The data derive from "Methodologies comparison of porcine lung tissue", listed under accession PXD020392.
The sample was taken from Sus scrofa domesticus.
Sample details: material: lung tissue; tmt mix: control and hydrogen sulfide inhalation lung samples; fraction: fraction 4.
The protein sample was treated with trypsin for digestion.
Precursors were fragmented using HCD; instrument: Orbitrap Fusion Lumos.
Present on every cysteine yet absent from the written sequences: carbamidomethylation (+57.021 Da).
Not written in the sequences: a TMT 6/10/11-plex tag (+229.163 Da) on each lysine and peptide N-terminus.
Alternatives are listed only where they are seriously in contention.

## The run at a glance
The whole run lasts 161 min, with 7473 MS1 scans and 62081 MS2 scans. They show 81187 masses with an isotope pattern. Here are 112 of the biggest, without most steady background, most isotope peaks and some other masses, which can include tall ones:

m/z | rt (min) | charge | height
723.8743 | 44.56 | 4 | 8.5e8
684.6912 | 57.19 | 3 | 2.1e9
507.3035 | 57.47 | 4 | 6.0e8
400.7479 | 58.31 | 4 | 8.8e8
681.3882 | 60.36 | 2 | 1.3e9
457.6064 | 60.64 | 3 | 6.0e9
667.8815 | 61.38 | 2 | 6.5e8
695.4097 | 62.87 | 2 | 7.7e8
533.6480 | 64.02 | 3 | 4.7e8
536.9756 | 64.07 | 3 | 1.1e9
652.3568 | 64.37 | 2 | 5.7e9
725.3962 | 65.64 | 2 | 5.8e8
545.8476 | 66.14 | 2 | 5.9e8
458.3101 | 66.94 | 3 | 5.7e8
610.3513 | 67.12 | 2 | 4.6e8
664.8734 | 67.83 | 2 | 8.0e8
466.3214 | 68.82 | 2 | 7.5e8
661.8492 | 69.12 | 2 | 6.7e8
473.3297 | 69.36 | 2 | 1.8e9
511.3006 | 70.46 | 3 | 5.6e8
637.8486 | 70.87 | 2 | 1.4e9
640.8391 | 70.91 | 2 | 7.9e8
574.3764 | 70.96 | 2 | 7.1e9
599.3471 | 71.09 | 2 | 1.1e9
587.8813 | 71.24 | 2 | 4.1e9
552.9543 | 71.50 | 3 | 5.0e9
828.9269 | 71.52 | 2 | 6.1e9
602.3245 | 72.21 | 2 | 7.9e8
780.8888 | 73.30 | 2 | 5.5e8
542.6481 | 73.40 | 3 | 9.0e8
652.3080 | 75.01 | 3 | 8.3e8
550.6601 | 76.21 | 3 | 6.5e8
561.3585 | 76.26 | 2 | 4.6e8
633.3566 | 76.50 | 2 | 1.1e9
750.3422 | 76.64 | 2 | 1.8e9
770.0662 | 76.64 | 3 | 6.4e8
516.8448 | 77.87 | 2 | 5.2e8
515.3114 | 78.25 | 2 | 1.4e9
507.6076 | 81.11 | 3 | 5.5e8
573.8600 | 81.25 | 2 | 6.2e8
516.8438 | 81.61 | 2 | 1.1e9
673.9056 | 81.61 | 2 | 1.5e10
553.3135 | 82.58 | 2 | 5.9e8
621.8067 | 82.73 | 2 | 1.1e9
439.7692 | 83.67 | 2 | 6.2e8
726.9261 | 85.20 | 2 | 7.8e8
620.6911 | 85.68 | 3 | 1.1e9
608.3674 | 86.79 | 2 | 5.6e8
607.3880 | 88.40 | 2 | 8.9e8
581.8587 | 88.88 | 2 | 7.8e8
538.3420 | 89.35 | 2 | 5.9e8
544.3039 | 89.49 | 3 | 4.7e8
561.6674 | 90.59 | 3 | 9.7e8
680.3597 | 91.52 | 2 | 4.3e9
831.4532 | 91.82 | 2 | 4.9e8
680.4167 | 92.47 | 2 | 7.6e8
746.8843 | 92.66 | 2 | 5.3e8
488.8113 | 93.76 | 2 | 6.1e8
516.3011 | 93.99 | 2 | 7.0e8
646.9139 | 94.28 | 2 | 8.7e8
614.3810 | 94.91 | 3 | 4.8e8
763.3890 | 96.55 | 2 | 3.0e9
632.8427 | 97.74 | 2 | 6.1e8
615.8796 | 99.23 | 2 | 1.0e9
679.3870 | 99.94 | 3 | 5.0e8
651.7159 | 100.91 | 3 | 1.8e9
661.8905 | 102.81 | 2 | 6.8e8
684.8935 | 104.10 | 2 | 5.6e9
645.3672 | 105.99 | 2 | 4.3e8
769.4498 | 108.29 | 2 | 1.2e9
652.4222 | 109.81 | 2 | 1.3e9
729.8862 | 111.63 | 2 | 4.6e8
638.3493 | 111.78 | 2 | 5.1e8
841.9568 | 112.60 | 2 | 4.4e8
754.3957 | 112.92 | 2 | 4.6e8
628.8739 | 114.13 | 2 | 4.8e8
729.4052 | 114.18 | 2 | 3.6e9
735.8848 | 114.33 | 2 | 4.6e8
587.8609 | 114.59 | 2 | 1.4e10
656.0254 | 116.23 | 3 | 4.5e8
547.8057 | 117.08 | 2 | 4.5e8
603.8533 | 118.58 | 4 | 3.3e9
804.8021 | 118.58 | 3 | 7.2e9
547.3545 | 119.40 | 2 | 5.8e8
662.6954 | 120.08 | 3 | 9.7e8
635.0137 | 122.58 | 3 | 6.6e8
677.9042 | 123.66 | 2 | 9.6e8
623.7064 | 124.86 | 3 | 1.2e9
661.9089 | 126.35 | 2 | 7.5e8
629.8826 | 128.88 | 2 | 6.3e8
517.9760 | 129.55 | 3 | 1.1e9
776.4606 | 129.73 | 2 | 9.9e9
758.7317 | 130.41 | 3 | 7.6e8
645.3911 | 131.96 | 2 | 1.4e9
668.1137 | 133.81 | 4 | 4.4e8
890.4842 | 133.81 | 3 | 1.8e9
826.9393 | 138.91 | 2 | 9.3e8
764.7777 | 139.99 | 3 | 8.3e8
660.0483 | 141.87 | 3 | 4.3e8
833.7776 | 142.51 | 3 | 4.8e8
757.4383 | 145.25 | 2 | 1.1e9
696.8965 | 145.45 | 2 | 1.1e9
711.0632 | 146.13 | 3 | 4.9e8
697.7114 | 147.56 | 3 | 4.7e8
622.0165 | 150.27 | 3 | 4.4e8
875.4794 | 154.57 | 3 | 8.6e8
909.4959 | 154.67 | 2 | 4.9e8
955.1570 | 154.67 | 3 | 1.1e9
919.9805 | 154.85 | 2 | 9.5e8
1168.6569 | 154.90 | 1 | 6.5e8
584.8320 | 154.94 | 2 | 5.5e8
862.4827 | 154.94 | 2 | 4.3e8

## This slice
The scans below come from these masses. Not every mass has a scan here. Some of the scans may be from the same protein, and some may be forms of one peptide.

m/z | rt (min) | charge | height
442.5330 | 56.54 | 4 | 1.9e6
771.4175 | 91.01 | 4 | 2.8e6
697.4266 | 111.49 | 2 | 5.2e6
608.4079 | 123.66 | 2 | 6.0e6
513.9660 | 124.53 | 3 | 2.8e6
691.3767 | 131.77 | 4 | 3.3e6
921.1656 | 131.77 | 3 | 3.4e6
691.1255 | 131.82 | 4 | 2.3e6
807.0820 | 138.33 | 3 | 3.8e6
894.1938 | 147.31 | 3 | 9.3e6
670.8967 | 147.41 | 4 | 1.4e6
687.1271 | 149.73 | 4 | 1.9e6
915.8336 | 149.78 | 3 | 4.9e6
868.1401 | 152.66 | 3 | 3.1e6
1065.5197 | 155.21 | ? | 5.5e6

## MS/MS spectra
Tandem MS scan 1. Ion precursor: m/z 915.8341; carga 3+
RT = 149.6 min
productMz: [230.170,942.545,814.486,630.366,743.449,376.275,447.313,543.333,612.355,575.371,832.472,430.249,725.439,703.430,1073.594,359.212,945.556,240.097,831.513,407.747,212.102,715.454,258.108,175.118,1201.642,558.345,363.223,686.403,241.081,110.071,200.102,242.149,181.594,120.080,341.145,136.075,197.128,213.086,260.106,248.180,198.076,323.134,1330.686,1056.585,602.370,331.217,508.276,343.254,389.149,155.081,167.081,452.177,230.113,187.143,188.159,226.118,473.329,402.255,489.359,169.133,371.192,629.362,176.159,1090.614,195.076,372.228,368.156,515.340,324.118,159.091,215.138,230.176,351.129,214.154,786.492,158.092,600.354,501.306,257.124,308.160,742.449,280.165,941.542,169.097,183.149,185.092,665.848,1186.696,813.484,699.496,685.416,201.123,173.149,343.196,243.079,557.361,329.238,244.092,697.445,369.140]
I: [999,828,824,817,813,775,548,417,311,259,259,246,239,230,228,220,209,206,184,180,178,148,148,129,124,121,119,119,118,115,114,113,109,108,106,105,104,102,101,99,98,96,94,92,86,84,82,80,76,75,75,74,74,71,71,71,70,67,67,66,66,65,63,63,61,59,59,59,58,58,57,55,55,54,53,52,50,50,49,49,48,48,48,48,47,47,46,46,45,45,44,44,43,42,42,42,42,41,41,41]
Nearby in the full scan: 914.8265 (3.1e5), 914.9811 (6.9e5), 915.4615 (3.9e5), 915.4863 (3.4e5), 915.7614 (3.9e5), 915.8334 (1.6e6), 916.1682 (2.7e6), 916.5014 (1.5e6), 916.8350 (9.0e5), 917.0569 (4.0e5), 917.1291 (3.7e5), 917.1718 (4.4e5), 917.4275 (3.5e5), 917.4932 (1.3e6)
Best match: EALSLAQMQEQTLQLEQQAK
ID confidence: 0.99
Annotation:
- y1, 376.28
- y2, 447.31
- y3, 575.37
- y4, 703.43
- y5, 832.47
- y6, 945.56
- y8, 1186.70
- b1, 359.21
- b2, 430.25
- b3, 543.33
- b4, 630.37
- b5, 743.45
- b6, 814.49
- b7, 942.55
- b8, 1073.59
- b9, 1201.64
- b10, 1330.69
- y3-H2O, 557.36
- y3-NH3, 558.35
- y4-H2O, 685.42
- y4-NH3, 686.40
- y7-NH3, 1056.59
- b4-H2O, 612.36
- b5-H2O, 725.44
- a1, 331.22
- a2, 402.26
- a3, 515.34
- a4, 602.37
- a5, 715.45
- a6, 786.49
- internal-TL-CO, 187.14
- internal-TL-H2O, 197.13
- internal-AQ, 200.10
- internal-LS, 201.12
- internal-QT-H2O, 212.10
- internal-LQ-CO, 214.15
- internal-TL, 215.14
- internal-QT, 230.11
- internal-QE-H2O, 240.10
- internal-LQ, 242.15
- internal-QQ, 257.12
- internal-QE, 258.11
- internal-QM, 260.11
- internal-QTL, 343.20
- internal-QLE, 371.19
- internal-MQE, 389.15
- intact tag, 230.17

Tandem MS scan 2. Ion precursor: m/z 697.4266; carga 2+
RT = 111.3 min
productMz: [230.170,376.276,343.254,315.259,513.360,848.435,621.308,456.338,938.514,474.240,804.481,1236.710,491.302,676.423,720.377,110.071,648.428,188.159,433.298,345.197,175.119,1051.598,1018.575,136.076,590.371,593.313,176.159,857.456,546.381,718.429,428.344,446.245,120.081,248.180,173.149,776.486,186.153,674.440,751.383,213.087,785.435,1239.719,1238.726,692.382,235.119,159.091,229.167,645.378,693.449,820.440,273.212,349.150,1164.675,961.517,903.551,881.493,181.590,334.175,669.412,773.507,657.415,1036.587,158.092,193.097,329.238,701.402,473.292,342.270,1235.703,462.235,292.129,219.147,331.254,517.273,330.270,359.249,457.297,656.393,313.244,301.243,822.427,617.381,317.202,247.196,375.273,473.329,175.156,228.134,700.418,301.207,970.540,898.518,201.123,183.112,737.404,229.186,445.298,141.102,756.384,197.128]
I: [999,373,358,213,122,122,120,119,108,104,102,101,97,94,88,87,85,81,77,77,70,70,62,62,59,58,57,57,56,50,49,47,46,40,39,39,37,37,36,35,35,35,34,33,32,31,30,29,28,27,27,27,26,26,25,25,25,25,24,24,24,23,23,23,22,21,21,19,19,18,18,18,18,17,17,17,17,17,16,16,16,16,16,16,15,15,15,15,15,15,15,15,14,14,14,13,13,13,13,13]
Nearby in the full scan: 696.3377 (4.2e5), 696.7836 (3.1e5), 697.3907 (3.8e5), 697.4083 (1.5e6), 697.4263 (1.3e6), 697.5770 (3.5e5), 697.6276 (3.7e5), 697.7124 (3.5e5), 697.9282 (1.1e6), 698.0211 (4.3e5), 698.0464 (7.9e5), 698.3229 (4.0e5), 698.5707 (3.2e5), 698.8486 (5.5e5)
Best match: LIGYQVDK
ID confidence: 0.99
Annotation:
- y1, 376.28
- y2, 491.30
- y3, 590.37
- y4, 718.43
- y5, 881.49
- y6, 938.51
- y7, 1051.60
- b1, 343.25
- b2, 456.34
- b3, 513.36
- b4, 676.42
- b5, 804.48
- b6, 903.55
- b7, 1018.58
- y1-NH3, 359.25
- y2-H2O, 473.29
- y4-H2O, 700.42
- y4-NH3, 701.40
- a1, 315.26
- a2, 428.34
- a4, 648.43
- a5, 776.49
- internal-IGY, 334.18
- internal-GYQ, 349.15
- internal-IGYQ, 462.24
- imm Y, 136.08
- intact tag, 230.17
Likely co-fragmented peptide: DEFVQIGK [z=2] - y2 433.30, b2 474.24, y3 546.38, b3 621.31, y4 674.44, b4 720.38, y5 773.51, b5 848.44, b6 961.52

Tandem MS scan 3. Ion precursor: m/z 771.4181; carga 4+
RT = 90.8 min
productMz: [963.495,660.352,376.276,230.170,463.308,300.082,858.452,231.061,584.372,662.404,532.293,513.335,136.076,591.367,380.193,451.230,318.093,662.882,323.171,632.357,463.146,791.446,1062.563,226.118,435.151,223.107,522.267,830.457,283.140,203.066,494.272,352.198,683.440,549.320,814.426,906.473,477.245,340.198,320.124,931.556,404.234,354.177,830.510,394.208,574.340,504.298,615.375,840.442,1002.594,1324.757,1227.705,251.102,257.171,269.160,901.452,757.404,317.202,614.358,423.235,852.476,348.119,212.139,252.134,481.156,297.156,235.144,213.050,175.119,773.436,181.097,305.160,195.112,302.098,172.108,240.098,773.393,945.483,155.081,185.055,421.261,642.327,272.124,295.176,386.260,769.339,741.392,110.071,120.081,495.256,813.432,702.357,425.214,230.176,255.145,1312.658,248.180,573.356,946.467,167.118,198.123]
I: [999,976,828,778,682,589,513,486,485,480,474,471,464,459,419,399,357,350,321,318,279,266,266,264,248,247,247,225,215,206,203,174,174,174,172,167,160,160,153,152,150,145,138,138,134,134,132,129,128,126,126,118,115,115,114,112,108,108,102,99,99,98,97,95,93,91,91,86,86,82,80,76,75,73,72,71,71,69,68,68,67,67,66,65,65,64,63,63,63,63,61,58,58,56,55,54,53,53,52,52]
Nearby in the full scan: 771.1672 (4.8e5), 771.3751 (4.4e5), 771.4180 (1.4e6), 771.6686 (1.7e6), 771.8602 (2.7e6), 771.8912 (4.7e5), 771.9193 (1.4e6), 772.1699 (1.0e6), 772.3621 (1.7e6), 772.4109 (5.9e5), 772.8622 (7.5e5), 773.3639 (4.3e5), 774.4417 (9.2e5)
Best match: SSQQPTPPQQAPPGQPPQATFVAHK
ID confidence: 0.99
Annotation:
- y1, 376.28
- y2, 513.34
- y2++, 257.17
- y3, 584.37
- y4, 683.44
- y5, 830.51
- y6, 931.56
- y7, 1002.59
- y9, 1227.71
- y9++, 614.36
- y10, 1324.76
- y10++, 662.88
- y14++, 852.48
- b1, 317.20
- b2, 404.23
- b3, 532.29
- b4, 660.35
- b5, 757.40
- b6, 858.45
- b6-H2O, 840.44
- a3, 504.30
- a4, 632.36
- a6, 830.46
- internal-PPG, 252.13
- internal-PGQ, 283.14
- internal-QAP, 297.16
- internal-PPQ, 323.17
- internal-QQP, 354.18
- internal-PPGQ, 380.19
- internal-QAPP, 394.21
- internal-PQQA, 425.21
- internal-PPQQ, 451.23
- internal-PPGQP, 477.25
- internal-PPQAT, 495.26
- internal-PPQQA, 522.27
- internal-PPQATF, 642.33
- imm H, 110.07
- imm F, 120.08
- intact tag, 230.17

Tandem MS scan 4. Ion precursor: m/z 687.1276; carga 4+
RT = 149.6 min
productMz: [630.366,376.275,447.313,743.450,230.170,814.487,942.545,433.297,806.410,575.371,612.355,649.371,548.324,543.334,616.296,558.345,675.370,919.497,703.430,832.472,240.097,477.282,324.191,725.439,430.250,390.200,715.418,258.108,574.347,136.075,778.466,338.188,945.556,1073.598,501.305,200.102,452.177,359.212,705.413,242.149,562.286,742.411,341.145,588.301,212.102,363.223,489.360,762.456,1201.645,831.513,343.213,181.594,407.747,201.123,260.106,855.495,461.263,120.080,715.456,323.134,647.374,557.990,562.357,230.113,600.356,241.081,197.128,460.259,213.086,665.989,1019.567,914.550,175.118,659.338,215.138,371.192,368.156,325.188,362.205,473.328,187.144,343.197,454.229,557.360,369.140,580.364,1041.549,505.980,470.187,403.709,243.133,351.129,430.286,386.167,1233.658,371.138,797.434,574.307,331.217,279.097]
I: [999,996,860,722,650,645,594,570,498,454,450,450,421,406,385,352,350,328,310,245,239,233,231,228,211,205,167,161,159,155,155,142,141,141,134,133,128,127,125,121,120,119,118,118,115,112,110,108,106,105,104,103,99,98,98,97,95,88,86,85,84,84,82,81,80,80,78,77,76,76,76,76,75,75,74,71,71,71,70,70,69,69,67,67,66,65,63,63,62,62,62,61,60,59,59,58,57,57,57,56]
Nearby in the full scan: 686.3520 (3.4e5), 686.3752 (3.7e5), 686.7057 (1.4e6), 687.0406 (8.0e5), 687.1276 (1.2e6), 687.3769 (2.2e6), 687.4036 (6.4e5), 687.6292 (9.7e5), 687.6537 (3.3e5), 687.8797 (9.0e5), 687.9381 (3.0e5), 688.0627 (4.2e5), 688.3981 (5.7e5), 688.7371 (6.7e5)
Same neutral mass as scan 1, in a different charge state and at about the same time. The peaks in common include scan 1's b7, b9, y1, y2, y3, y4, y5 and y6.
Best match: EALSLAQMQEQTLQLEQQAK
ID confidence: 0.99
Annotation:
- y1, 376.28
- y2, 447.31
- y3, 575.37
- y4, 703.43
- y5, 832.47
- y6, 945.56
- b1, 359.21
- b2, 430.25
- b3, 543.33
- b4, 630.37
- b5, 743.45
- b6, 814.49
- b7, 942.55
- b9, 1201.65
- y2-NH3, 430.29
- y3-H2O, 557.36
- y3-NH3, 558.35
- b4-H2O, 612.36
- b5-H2O, 725.44
- a1, 331.22
- a5, 715.46
- a7, 914.55
- internal-TL-CO, 187.14
- internal-TL-H2O, 197.13
- internal-AQ, 200.10
- internal-LS, 201.12
- internal-QT-H2O, 212.10
- internal-TL, 215.14
- internal-QT, 230.11
- internal-QE-H2O, 240.10
- internal-LQ, 242.15
- internal-LE, 243.13
- internal-QE, 258.11
- internal-QM, 260.11
- internal-QTL-H2O, 325.19
- internal-QTL, 343.20
- internal-QEQ-H2O, 368.16
- internal-QLE, 371.19
- internal-QEQ, 386.17
- intact tag, 230.17

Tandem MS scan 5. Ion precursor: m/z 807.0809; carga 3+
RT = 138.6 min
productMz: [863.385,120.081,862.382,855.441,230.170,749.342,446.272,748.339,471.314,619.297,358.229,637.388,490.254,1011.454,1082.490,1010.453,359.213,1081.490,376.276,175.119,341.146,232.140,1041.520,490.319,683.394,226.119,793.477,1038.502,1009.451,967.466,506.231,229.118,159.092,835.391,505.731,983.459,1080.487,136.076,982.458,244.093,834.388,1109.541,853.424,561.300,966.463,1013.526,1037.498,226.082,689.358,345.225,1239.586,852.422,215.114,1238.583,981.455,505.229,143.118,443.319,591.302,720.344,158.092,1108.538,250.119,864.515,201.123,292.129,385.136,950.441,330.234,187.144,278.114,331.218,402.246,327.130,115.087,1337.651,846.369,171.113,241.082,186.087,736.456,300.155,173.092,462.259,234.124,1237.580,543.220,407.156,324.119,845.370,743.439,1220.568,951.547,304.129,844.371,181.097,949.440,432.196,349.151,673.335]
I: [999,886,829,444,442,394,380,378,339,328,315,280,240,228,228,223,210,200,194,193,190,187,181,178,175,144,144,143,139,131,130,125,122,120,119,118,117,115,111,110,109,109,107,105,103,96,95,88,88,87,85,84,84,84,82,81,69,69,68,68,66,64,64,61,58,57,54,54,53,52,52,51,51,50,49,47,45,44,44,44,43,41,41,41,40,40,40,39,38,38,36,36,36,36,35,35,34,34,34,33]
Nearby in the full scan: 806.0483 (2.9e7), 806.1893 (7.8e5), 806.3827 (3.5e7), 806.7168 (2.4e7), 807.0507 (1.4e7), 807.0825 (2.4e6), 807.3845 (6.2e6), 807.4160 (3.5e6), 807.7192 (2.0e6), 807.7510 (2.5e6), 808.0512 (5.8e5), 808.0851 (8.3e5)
Best match: no reliable match

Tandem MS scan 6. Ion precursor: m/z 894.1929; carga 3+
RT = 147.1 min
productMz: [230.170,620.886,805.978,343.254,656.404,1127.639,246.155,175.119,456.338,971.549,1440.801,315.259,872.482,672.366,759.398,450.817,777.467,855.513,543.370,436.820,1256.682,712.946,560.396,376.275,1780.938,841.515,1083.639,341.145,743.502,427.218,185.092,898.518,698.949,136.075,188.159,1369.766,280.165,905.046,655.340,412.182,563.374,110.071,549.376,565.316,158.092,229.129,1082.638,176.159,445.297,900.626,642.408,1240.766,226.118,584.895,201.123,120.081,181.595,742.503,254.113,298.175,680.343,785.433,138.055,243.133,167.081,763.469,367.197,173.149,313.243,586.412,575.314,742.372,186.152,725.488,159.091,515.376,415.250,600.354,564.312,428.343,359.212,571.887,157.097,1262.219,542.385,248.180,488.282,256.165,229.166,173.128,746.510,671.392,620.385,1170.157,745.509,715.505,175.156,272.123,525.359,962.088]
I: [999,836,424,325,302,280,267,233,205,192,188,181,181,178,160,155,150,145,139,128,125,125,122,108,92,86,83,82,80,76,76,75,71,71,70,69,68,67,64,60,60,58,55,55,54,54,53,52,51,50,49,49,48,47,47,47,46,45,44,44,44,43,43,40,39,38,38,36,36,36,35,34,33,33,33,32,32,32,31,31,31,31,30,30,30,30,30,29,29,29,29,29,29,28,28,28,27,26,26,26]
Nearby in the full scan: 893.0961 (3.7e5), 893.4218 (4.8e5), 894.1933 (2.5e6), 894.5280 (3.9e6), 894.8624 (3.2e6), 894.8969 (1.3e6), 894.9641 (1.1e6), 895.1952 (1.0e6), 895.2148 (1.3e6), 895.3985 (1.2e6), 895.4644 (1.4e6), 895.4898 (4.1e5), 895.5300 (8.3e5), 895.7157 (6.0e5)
Best match: LLSKPQDALEGVVLSPSLEAR
ID confidence: 0.99
Annotation:
- y1, 175.12
- y2, 246.16
- y4, 488.28
- y5, 575.31
- y6, 672.37
- y7, 759.40
- y8, 872.48
- y9, 971.55
- y11, 1127.64
- y12, 1256.68
- y13, 1369.77
- y14, 1440.80
- y17, 1780.94
- b1, 343.25
- b2, 456.34
- b3, 543.37
- b4, 900.63
- b4++, 450.82
- b6++, 563.37
- b7, 1240.77
- b7++, 620.89
- b8++, 656.40
- b9++, 712.95
- b10++, 777.47
- b11++, 805.98
- b12++, 855.51
- b13++, 905.05
- y1-NH3, 158.09
- y2-NH3, 229.13
- y6-NH3, 655.34
- y7-NH3, 742.37
- b3-H2O, 525.36
- a1, 315.26
- a2, 428.34
- a3, 515.38
- internal-GV, 157.10
- internal-SP-H2O, 167.08
- internal-LS-CO, 173.13
- internal-SP, 185.09
- internal-LS, 201.12
- internal-PQ, 226.12
- internal-LE, 243.13
- internal-SPS-H2O, 254.11
- internal-GVV, 256.17
- internal-SPS, 272.12
- internal-LSP-H2O, 280.17
- internal-LSP, 298.18
- internal-PQD, 341.15
- internal-PQDA, 412.18
- internal-PSLE, 427.22
- internal-SK, 445.30
- intact tag, 230.17

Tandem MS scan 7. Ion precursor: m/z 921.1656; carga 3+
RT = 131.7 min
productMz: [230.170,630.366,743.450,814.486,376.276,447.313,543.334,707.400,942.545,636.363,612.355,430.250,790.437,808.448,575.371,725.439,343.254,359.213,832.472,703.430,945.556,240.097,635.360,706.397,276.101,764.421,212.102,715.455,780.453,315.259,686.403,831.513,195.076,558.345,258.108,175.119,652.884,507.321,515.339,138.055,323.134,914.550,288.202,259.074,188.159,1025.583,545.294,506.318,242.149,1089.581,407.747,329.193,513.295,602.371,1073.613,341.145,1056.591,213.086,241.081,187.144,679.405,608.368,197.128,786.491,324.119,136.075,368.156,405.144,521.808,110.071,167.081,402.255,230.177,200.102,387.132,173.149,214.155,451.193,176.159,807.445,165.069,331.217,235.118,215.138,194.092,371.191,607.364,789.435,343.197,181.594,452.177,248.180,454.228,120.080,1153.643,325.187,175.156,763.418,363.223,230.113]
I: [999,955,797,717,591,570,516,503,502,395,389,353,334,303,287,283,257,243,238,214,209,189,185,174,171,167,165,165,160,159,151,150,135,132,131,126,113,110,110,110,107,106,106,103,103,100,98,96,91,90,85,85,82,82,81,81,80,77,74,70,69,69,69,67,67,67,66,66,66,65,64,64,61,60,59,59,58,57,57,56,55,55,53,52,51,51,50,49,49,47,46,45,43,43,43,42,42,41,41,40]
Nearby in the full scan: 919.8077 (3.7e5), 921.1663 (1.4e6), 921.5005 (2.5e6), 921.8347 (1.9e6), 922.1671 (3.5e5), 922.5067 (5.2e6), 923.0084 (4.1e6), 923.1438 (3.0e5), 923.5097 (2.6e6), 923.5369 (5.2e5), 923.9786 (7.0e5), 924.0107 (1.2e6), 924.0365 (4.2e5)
Relative to scan 4, this peptide measures about 15.99 Da heavier. Shared peaks include that scan's b6, b7, y1, y2, y3, y4, y5 and y6.
Best match: EALSLAQM(+15.99)QEQTLQLEQQAK
ID confidence: 0.99
Annotation:
- y1, 376.28
- y2, 447.31
- y3, 575.37
- y4, 703.43
- y5, 832.47
- y6, 945.56
- y7, 1073.61
- b1, 359.21
- b2, 430.25
- b3, 543.33
- b4, 630.37
- b5, 743.45
- b6, 814.49
- b7, 942.55
- b8, 1089.58
- y3-NH3, 558.35
- y4-NH3, 686.40
- y7-NH3, 1056.59
- y11-NH3++, 764.42
- b4-H2O, 612.36
- b5-H2O, 725.44
- b8-CH4SO, 1025.58
- b9-CH4SO, 1153.64
- a1, 331.22
- a2, 402.26
- a3, 515.34
- a4, 602.37
- a5, 715.46
- a6, 786.49
- a7, 914.55
- internal-TL-CO, 187.14
- internal-TL-H2O, 197.13
- internal-AQ, 200.10
- internal-QT-H2O, 212.10
- internal-LQ-CO, 214.16
- internal-TL, 215.14
- internal-QT, 230.11
- internal-QE-H2O, 240.10
- internal-LQ, 242.15
- internal-QE, 258.11
- internal-QM(+15.99), 276.10
- internal-QTL-H2O, 325.19
- internal-QTL, 343.20
- internal-QLE, 371.19
- internal-M(+15.99)QE-H2O, 387.13
- internal-M(+15.99)QE, 405.14
- intact tag, 230.17

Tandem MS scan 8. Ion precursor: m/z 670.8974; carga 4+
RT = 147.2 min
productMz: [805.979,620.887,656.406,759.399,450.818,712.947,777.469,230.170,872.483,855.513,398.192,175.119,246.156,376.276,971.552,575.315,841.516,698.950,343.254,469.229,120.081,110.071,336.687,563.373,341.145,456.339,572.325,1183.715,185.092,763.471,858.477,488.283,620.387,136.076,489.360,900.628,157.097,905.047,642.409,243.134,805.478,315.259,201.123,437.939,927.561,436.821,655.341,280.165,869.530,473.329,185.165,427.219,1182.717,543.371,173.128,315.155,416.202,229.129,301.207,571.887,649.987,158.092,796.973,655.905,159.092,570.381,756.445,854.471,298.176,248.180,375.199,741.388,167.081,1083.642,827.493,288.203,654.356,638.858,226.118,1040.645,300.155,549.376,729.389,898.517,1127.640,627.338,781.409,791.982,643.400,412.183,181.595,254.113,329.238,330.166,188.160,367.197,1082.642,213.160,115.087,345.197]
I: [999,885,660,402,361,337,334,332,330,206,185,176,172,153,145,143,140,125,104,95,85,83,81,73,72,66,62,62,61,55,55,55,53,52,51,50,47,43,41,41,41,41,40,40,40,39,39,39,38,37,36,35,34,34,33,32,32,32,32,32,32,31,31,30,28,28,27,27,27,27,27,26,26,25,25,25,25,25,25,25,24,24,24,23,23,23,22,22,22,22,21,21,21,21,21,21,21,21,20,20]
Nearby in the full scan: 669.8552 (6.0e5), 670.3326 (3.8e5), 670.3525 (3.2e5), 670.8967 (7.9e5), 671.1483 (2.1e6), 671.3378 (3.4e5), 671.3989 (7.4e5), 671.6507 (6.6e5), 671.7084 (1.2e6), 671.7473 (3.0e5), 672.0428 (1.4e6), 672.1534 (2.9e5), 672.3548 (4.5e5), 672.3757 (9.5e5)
Same neutral mass as scan 6, in a different charge state and at about the same time. The peaks in common include scan 6's y1, y2, y4, y5, y7, y8, y9 and y11.
Best match: LLSKPQDALEGVVLSPSLEAR
ID confidence: 0.99
Annotation:
- y1, 175.12
- y2, 246.16
- y3, 375.20
- y4, 488.28
- y5, 575.32
- y6++, 336.69
- y7, 759.40
- y8, 872.48
- y9, 971.55
- y11, 1127.64
- b1, 343.25
- b2, 456.34
- b3, 543.37
- b4, 900.63
- b4++, 450.82
- b6++, 563.37
- b7++, 620.89
- b8++, 656.41
- b9++, 712.95
- b10++, 777.47
- b11++, 805.98
- b12++, 855.51
- b13++, 905.05
- y1-NH3, 158.09
- y2-NH3, 229.13
- y6-H2O, 654.36
- y6-NH3, 655.34
- y7-H2O, 741.39
- y8-H2O, 854.47
- b11-H2O++, 796.97
- a1, 315.26
- internal-GV, 157.10
- internal-SP-H2O, 167.08
- internal-LS-CO, 173.13
- internal-SP, 185.09
- internal-VL-CO, 185.17
- internal-LS, 201.12
- internal-VL, 213.16
- internal-PQ, 226.12
- internal-LE, 243.13
- internal-LSP-H2O, 280.17
- internal-LSP, 298.18
- internal-DAL, 300.16
- internal-SLE, 330.17
- internal-PQD, 341.15
- internal-PQDA, 412.18
- internal-PSLE, 427.22
- intact tag, 230.17

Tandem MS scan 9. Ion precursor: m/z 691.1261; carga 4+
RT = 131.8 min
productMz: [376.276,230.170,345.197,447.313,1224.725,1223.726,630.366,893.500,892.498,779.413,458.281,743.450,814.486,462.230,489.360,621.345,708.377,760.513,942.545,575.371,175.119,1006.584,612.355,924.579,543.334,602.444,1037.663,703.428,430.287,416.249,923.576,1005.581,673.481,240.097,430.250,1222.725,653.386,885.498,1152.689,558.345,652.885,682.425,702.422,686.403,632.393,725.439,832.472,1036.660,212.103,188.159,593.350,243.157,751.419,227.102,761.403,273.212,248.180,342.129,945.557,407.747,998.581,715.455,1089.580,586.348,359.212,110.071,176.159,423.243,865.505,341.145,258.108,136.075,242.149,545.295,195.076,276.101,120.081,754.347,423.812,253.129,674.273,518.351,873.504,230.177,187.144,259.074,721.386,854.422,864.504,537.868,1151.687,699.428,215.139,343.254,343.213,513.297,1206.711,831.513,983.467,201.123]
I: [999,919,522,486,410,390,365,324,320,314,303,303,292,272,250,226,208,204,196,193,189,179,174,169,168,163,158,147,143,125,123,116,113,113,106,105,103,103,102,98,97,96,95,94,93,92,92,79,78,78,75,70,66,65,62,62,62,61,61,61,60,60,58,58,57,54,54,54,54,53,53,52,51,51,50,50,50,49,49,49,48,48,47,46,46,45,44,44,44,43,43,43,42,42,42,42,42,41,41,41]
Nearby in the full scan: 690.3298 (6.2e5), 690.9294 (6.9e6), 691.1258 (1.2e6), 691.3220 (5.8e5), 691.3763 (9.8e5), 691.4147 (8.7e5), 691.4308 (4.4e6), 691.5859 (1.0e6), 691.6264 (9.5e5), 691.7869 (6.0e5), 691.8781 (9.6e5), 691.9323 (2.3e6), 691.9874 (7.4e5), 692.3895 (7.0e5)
Same neutral mass as scan 7, in a different charge state and at about the same time. Recurring here: that scan's b7, b8, y1, y2, y3, y4, y5 and y6.
Best match: EALSLAQM(+15.99)QEQTLQLEQQAK
ID confidence: 0.99
Annotation:
- y1, 376.28
- y2, 447.31
- y3, 575.37
- y4, 703.43
- y5, 832.47
- y6, 945.56
- b1, 359.21
- b2, 430.25
- b3, 543.33
- b4, 630.37
- b5, 743.45
- b6, 814.49
- b7, 942.55
- b8, 1089.58
- y2-NH3, 430.29
- y3-NH3, 558.35
- y4-NH3, 686.40
- b4-H2O, 612.36
- b5-H2O, 725.44
- a5, 715.46
- intact tag, 230.17

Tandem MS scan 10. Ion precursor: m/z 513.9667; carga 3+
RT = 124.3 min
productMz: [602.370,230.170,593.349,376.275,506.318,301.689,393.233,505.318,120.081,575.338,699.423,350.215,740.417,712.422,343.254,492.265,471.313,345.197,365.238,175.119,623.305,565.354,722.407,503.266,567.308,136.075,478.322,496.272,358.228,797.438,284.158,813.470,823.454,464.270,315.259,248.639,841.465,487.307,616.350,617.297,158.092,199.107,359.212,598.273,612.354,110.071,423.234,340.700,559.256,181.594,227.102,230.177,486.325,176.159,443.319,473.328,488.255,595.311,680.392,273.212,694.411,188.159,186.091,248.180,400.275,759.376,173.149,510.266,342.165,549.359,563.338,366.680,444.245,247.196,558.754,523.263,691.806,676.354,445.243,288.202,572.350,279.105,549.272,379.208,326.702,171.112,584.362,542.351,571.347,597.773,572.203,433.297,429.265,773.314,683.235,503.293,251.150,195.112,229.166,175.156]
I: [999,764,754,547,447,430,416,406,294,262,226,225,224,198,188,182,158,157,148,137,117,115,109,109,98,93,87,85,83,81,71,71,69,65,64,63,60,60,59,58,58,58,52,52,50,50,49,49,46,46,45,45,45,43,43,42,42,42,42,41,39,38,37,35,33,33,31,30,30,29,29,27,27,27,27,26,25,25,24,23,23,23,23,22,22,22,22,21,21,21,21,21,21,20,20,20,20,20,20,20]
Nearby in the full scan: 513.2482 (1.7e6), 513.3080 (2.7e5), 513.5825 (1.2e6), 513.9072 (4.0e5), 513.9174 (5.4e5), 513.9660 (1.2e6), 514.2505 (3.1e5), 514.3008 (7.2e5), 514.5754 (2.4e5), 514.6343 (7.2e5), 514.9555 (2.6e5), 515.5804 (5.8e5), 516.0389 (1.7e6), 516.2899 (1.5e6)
Best match: YLSFTPPEK
ID confidence: 0.99
Annotation:
- y1, 376.28
- y2, 505.32
- y3, 602.37
- y3++, 301.69
- y4, 699.42
- y4++, 350.22
- b1, 393.23
- b2, 506.32
- b3, 593.35
- b4, 740.42
- b5, 841.47
- y2-H2O, 487.31
- y3-H2O, 584.36
- b3-H2O, 575.34
- b4-H2O, 722.41
- b5-H2O, 823.45
- a1, 365.24
- a2, 478.32
- a3, 565.35
- a4, 712.42
- a5, 813.47
- internal-TP-CO, 171.11
- internal-PP, 195.11
- internal-TP, 199.11
- internal-PE, 227.10
- imm F, 120.08
- imm Y, 136.08
- intact tag, 230.17

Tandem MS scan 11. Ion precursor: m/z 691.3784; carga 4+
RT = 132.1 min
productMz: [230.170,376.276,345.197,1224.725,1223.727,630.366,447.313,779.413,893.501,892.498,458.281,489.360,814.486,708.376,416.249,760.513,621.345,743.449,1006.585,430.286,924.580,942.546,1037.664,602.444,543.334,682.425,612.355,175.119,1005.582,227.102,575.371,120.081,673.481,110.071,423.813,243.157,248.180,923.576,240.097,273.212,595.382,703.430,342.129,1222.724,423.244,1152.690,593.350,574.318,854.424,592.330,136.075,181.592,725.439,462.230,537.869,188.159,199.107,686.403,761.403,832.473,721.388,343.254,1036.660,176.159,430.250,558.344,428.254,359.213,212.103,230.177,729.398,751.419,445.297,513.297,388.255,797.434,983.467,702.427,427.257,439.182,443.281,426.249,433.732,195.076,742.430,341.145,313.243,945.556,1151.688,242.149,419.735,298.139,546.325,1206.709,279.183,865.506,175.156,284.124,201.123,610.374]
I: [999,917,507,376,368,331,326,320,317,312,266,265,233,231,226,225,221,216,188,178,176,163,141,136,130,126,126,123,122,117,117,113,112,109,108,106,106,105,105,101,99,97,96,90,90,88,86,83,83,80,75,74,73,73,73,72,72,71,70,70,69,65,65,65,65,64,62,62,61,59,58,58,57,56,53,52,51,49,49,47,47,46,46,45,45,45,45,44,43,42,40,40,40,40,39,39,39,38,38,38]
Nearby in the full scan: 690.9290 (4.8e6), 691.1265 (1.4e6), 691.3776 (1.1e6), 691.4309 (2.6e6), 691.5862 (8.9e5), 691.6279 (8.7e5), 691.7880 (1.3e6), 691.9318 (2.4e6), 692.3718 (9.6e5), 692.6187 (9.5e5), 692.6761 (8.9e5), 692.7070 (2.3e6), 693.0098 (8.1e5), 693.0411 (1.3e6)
Best match: EALSLAQM(+15.99)QEQTLQLEQQAK via the M+1 peak
ID confidence: 0.99
Annotation:
- y1, 376.28
- y2, 447.31
- y3, 575.37
- y4, 703.43
- y5, 832.47
- y6, 945.56
- b1, 359.21
- b2, 430.25
- b3, 543.33
- b4, 630.37
- b5, 743.45
- b6, 814.49
- b7, 942.55
- y2-NH3, 430.29
- y3-NH3, 558.34
- y4-NH3, 686.40
- b4-H2O, 612.36
- b5-H2O, 725.44
- intact tag, 230.17

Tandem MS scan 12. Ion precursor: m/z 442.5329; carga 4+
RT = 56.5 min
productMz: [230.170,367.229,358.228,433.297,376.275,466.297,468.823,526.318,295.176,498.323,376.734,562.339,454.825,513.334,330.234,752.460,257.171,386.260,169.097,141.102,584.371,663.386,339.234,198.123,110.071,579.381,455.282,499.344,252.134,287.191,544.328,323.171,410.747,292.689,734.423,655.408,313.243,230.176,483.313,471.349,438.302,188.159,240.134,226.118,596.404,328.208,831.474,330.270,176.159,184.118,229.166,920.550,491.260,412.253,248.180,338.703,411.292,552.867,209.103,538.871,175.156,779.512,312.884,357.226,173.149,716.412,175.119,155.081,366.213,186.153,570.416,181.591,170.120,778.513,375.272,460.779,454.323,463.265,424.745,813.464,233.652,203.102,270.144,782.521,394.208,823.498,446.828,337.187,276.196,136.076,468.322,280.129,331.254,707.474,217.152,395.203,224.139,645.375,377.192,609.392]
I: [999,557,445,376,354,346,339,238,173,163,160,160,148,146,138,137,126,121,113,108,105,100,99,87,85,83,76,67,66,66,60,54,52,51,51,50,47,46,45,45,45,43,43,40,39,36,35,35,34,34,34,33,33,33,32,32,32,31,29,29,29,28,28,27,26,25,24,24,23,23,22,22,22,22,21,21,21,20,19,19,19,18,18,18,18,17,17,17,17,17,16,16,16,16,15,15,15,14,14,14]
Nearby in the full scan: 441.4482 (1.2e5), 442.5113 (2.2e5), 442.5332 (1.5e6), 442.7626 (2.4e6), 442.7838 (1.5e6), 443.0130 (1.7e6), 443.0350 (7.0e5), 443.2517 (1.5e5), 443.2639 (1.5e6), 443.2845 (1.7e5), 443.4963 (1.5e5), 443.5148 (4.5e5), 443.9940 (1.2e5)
Best match: HVLKPATEGK
ID confidence: 0.99
Annotation:
- y1, 376.28
- y2, 433.30
- y2++, 217.15
- y3, 562.34
- y4, 663.39
- y5, 734.42
- y6, 831.47
- b1, 367.23
- b1++, 184.12
- b2, 466.30
- b2++, 233.65
- b3, 579.38
- b4++, 468.82
- b4+++, 312.88
- b6++, 552.87
- y3-H2O, 544.33
- y4-H2O, 645.38
- y5-H2O, 716.41
- y6-H2O, 813.46
- a1, 339.23
- a2, 438.30
- internal-PAT-H2O, 252.13
- internal-PAT, 270.14
- internal-VLK, 570.42
- imm H, 110.07
- intact tag, 230.17

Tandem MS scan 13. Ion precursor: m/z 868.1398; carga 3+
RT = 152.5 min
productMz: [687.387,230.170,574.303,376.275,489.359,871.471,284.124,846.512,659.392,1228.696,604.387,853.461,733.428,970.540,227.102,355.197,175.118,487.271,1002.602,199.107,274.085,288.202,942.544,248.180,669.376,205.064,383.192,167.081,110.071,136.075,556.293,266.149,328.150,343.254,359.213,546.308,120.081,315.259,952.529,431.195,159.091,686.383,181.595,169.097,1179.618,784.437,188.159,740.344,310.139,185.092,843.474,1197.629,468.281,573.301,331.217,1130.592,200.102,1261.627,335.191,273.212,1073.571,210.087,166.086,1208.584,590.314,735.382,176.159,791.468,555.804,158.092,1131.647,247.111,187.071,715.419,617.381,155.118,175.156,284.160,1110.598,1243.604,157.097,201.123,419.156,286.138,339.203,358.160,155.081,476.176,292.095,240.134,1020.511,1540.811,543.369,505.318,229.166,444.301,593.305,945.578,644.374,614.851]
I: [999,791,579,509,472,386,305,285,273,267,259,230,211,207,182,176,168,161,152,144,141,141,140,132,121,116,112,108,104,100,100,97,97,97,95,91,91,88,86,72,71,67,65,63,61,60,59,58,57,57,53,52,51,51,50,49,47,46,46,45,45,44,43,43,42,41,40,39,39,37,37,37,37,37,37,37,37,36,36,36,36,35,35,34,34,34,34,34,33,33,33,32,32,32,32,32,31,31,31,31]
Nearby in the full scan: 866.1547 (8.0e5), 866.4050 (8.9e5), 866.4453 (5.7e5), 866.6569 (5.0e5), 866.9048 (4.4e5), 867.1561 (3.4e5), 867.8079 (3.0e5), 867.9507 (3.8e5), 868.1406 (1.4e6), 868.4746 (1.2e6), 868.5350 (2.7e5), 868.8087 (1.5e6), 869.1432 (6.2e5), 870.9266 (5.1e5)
Best match: EQSLPSVM(+15.99)GSIPEGVLEDIK
ID confidence: 0.99
Annotation:
- y1, 376.28
- y2, 489.36
- y3, 604.39
- y4, 733.43
- y5, 846.51
- y6, 945.58
- y7, 1002.60
- y8, 1131.65
- y9, 1228.70
- y9++, 614.85
- b1, 359.21
- b2, 487.27
- b3, 574.30
- b4, 687.39
- b5, 784.44
- b6, 871.47
- b7, 970.54
- b10, 1261.63
- y4-H2O, 715.42
- b3-H2O, 556.29
- b4-H2O, 669.38
- b6-H2O, 853.46
- b7-H2O, 952.53
- b9-CH4SO, 1110.60
- b10-CH4SO, 1197.63
- a1, 331.22
- a3, 546.31
- a4, 659.39
- a6, 843.47
- a7, 942.54
- internal-GV, 157.10
- internal-PS-H2O, 167.08
- internal-PS, 185.09
- internal-EG, 187.07
- internal-PE-CO, 199.11
- internal-SL, 201.12
- internal-M(+15.99)G, 205.06
- internal-PE, 227.10
- internal-VM(+15.99), 247.11
- internal-PSV-H2O, 266.15
- internal-M(+15.99)GS-H2O, 274.09
- internal-PEG, 284.12
- internal-PSV, 284.16
- internal-EGV, 286.14
- internal-M(+15.99)GS, 292.10
- internal-GSIP, 355.20
- internal-LED, 358.16
- internal-PEGV, 383.19
- internal-PSVM(+15.99), 431.20
- intact tag, 230.17

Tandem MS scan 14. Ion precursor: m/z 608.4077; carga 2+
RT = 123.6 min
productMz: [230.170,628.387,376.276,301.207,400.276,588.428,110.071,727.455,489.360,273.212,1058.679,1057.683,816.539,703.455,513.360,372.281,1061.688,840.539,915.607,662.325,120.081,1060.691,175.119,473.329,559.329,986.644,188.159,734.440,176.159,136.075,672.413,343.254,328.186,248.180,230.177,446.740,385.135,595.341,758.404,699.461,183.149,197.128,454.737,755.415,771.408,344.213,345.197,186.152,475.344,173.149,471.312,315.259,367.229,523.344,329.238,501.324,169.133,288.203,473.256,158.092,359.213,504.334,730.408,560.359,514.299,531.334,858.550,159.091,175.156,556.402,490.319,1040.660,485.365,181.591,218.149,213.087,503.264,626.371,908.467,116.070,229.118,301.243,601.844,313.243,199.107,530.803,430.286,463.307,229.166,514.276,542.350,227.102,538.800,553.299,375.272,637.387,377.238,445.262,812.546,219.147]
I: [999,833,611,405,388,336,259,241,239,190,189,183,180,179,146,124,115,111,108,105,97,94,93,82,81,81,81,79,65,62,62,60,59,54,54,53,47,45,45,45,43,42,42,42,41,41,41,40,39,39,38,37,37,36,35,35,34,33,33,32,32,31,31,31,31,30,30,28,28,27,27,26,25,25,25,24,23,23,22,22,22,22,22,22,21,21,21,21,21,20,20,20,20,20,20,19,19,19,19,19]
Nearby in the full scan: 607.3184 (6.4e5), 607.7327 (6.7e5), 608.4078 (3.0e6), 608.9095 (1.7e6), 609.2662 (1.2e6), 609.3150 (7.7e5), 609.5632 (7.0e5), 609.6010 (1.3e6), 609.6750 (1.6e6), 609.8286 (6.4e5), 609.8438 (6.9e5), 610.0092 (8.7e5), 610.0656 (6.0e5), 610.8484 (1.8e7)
Best match: AVLDVLK
ID confidence: 0.99
Annotation:
- y1, 376.28
- y2, 489.36
- y3, 588.43
- y4, 703.46
- y5, 816.54
- y6, 915.61
- b1, 301.21
- b2, 400.28
- b3, 513.36
- b4, 628.39
- b5, 727.46
- b6, 840.54
- a1, 273.21
- a2, 372.28
- a3, 485.37
- a5, 699.46
- a6, 812.55
- internal-LD, 229.12
- internal-VLD, 328.19
- intact tag, 230.17

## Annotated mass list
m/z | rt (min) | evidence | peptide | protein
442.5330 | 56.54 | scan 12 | HVLKPATEGK | ATAD3A
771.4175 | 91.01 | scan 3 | SSQQPTPPQQAPPGQPPQATFVAHK | ZC3H18
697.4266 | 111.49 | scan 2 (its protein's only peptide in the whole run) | LIGYQVDK | Leukocyte cysteine proteinase inhibitor 1 (P35479) (rests on one peptide)
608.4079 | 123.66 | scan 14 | AVLDVLK | PAK2
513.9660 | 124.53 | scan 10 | YLSFTPPEK | PAK2
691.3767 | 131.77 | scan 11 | EALSLAQM(+15.99)QEQTLQLEQQAK via the M+1 peak | ATAD3A
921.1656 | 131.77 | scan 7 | EALSLAQM(+15.99)QEQTLQLEQQAK | ATAD3A
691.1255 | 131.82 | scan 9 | EALSLAQM(+15.99)QEQTLQLEQQAK | ATAD3A
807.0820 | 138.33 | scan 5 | not assigned | -
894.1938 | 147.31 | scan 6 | LLSKPQDALEGVVLSPSLEAR | ATAD3A
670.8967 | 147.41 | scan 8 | LLSKPQDALEGVVLSPSLEAR | ATAD3A
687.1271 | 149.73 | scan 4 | EALSLAQMQEQTLQLEQQAK | ATAD3A
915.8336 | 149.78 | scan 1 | EALSLAQMQEQTLQLEQQAK | ATAD3A
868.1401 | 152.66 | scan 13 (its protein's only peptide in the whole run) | EQSLPSVM(+15.99)GSIPEGVLEDIK | ACTR10 (rests on one peptide)
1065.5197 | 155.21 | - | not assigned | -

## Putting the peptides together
- Scans 1, 4, 6, 7, 8, 9, 11 and 12: 3 peptides of ATPase family AAA domain containing 3A (ATAD3A, A0A8W4FHZ7). These scans cover residues 71-90, 185-205 and 370-379 of its 464 residues.
- Scans 10 and 14: 2 peptides of non-specific serine/threonine protein kinase (PAK2, A0A8D0X439). These scans cover residues 122-128 and 139-147 of its 579 residues.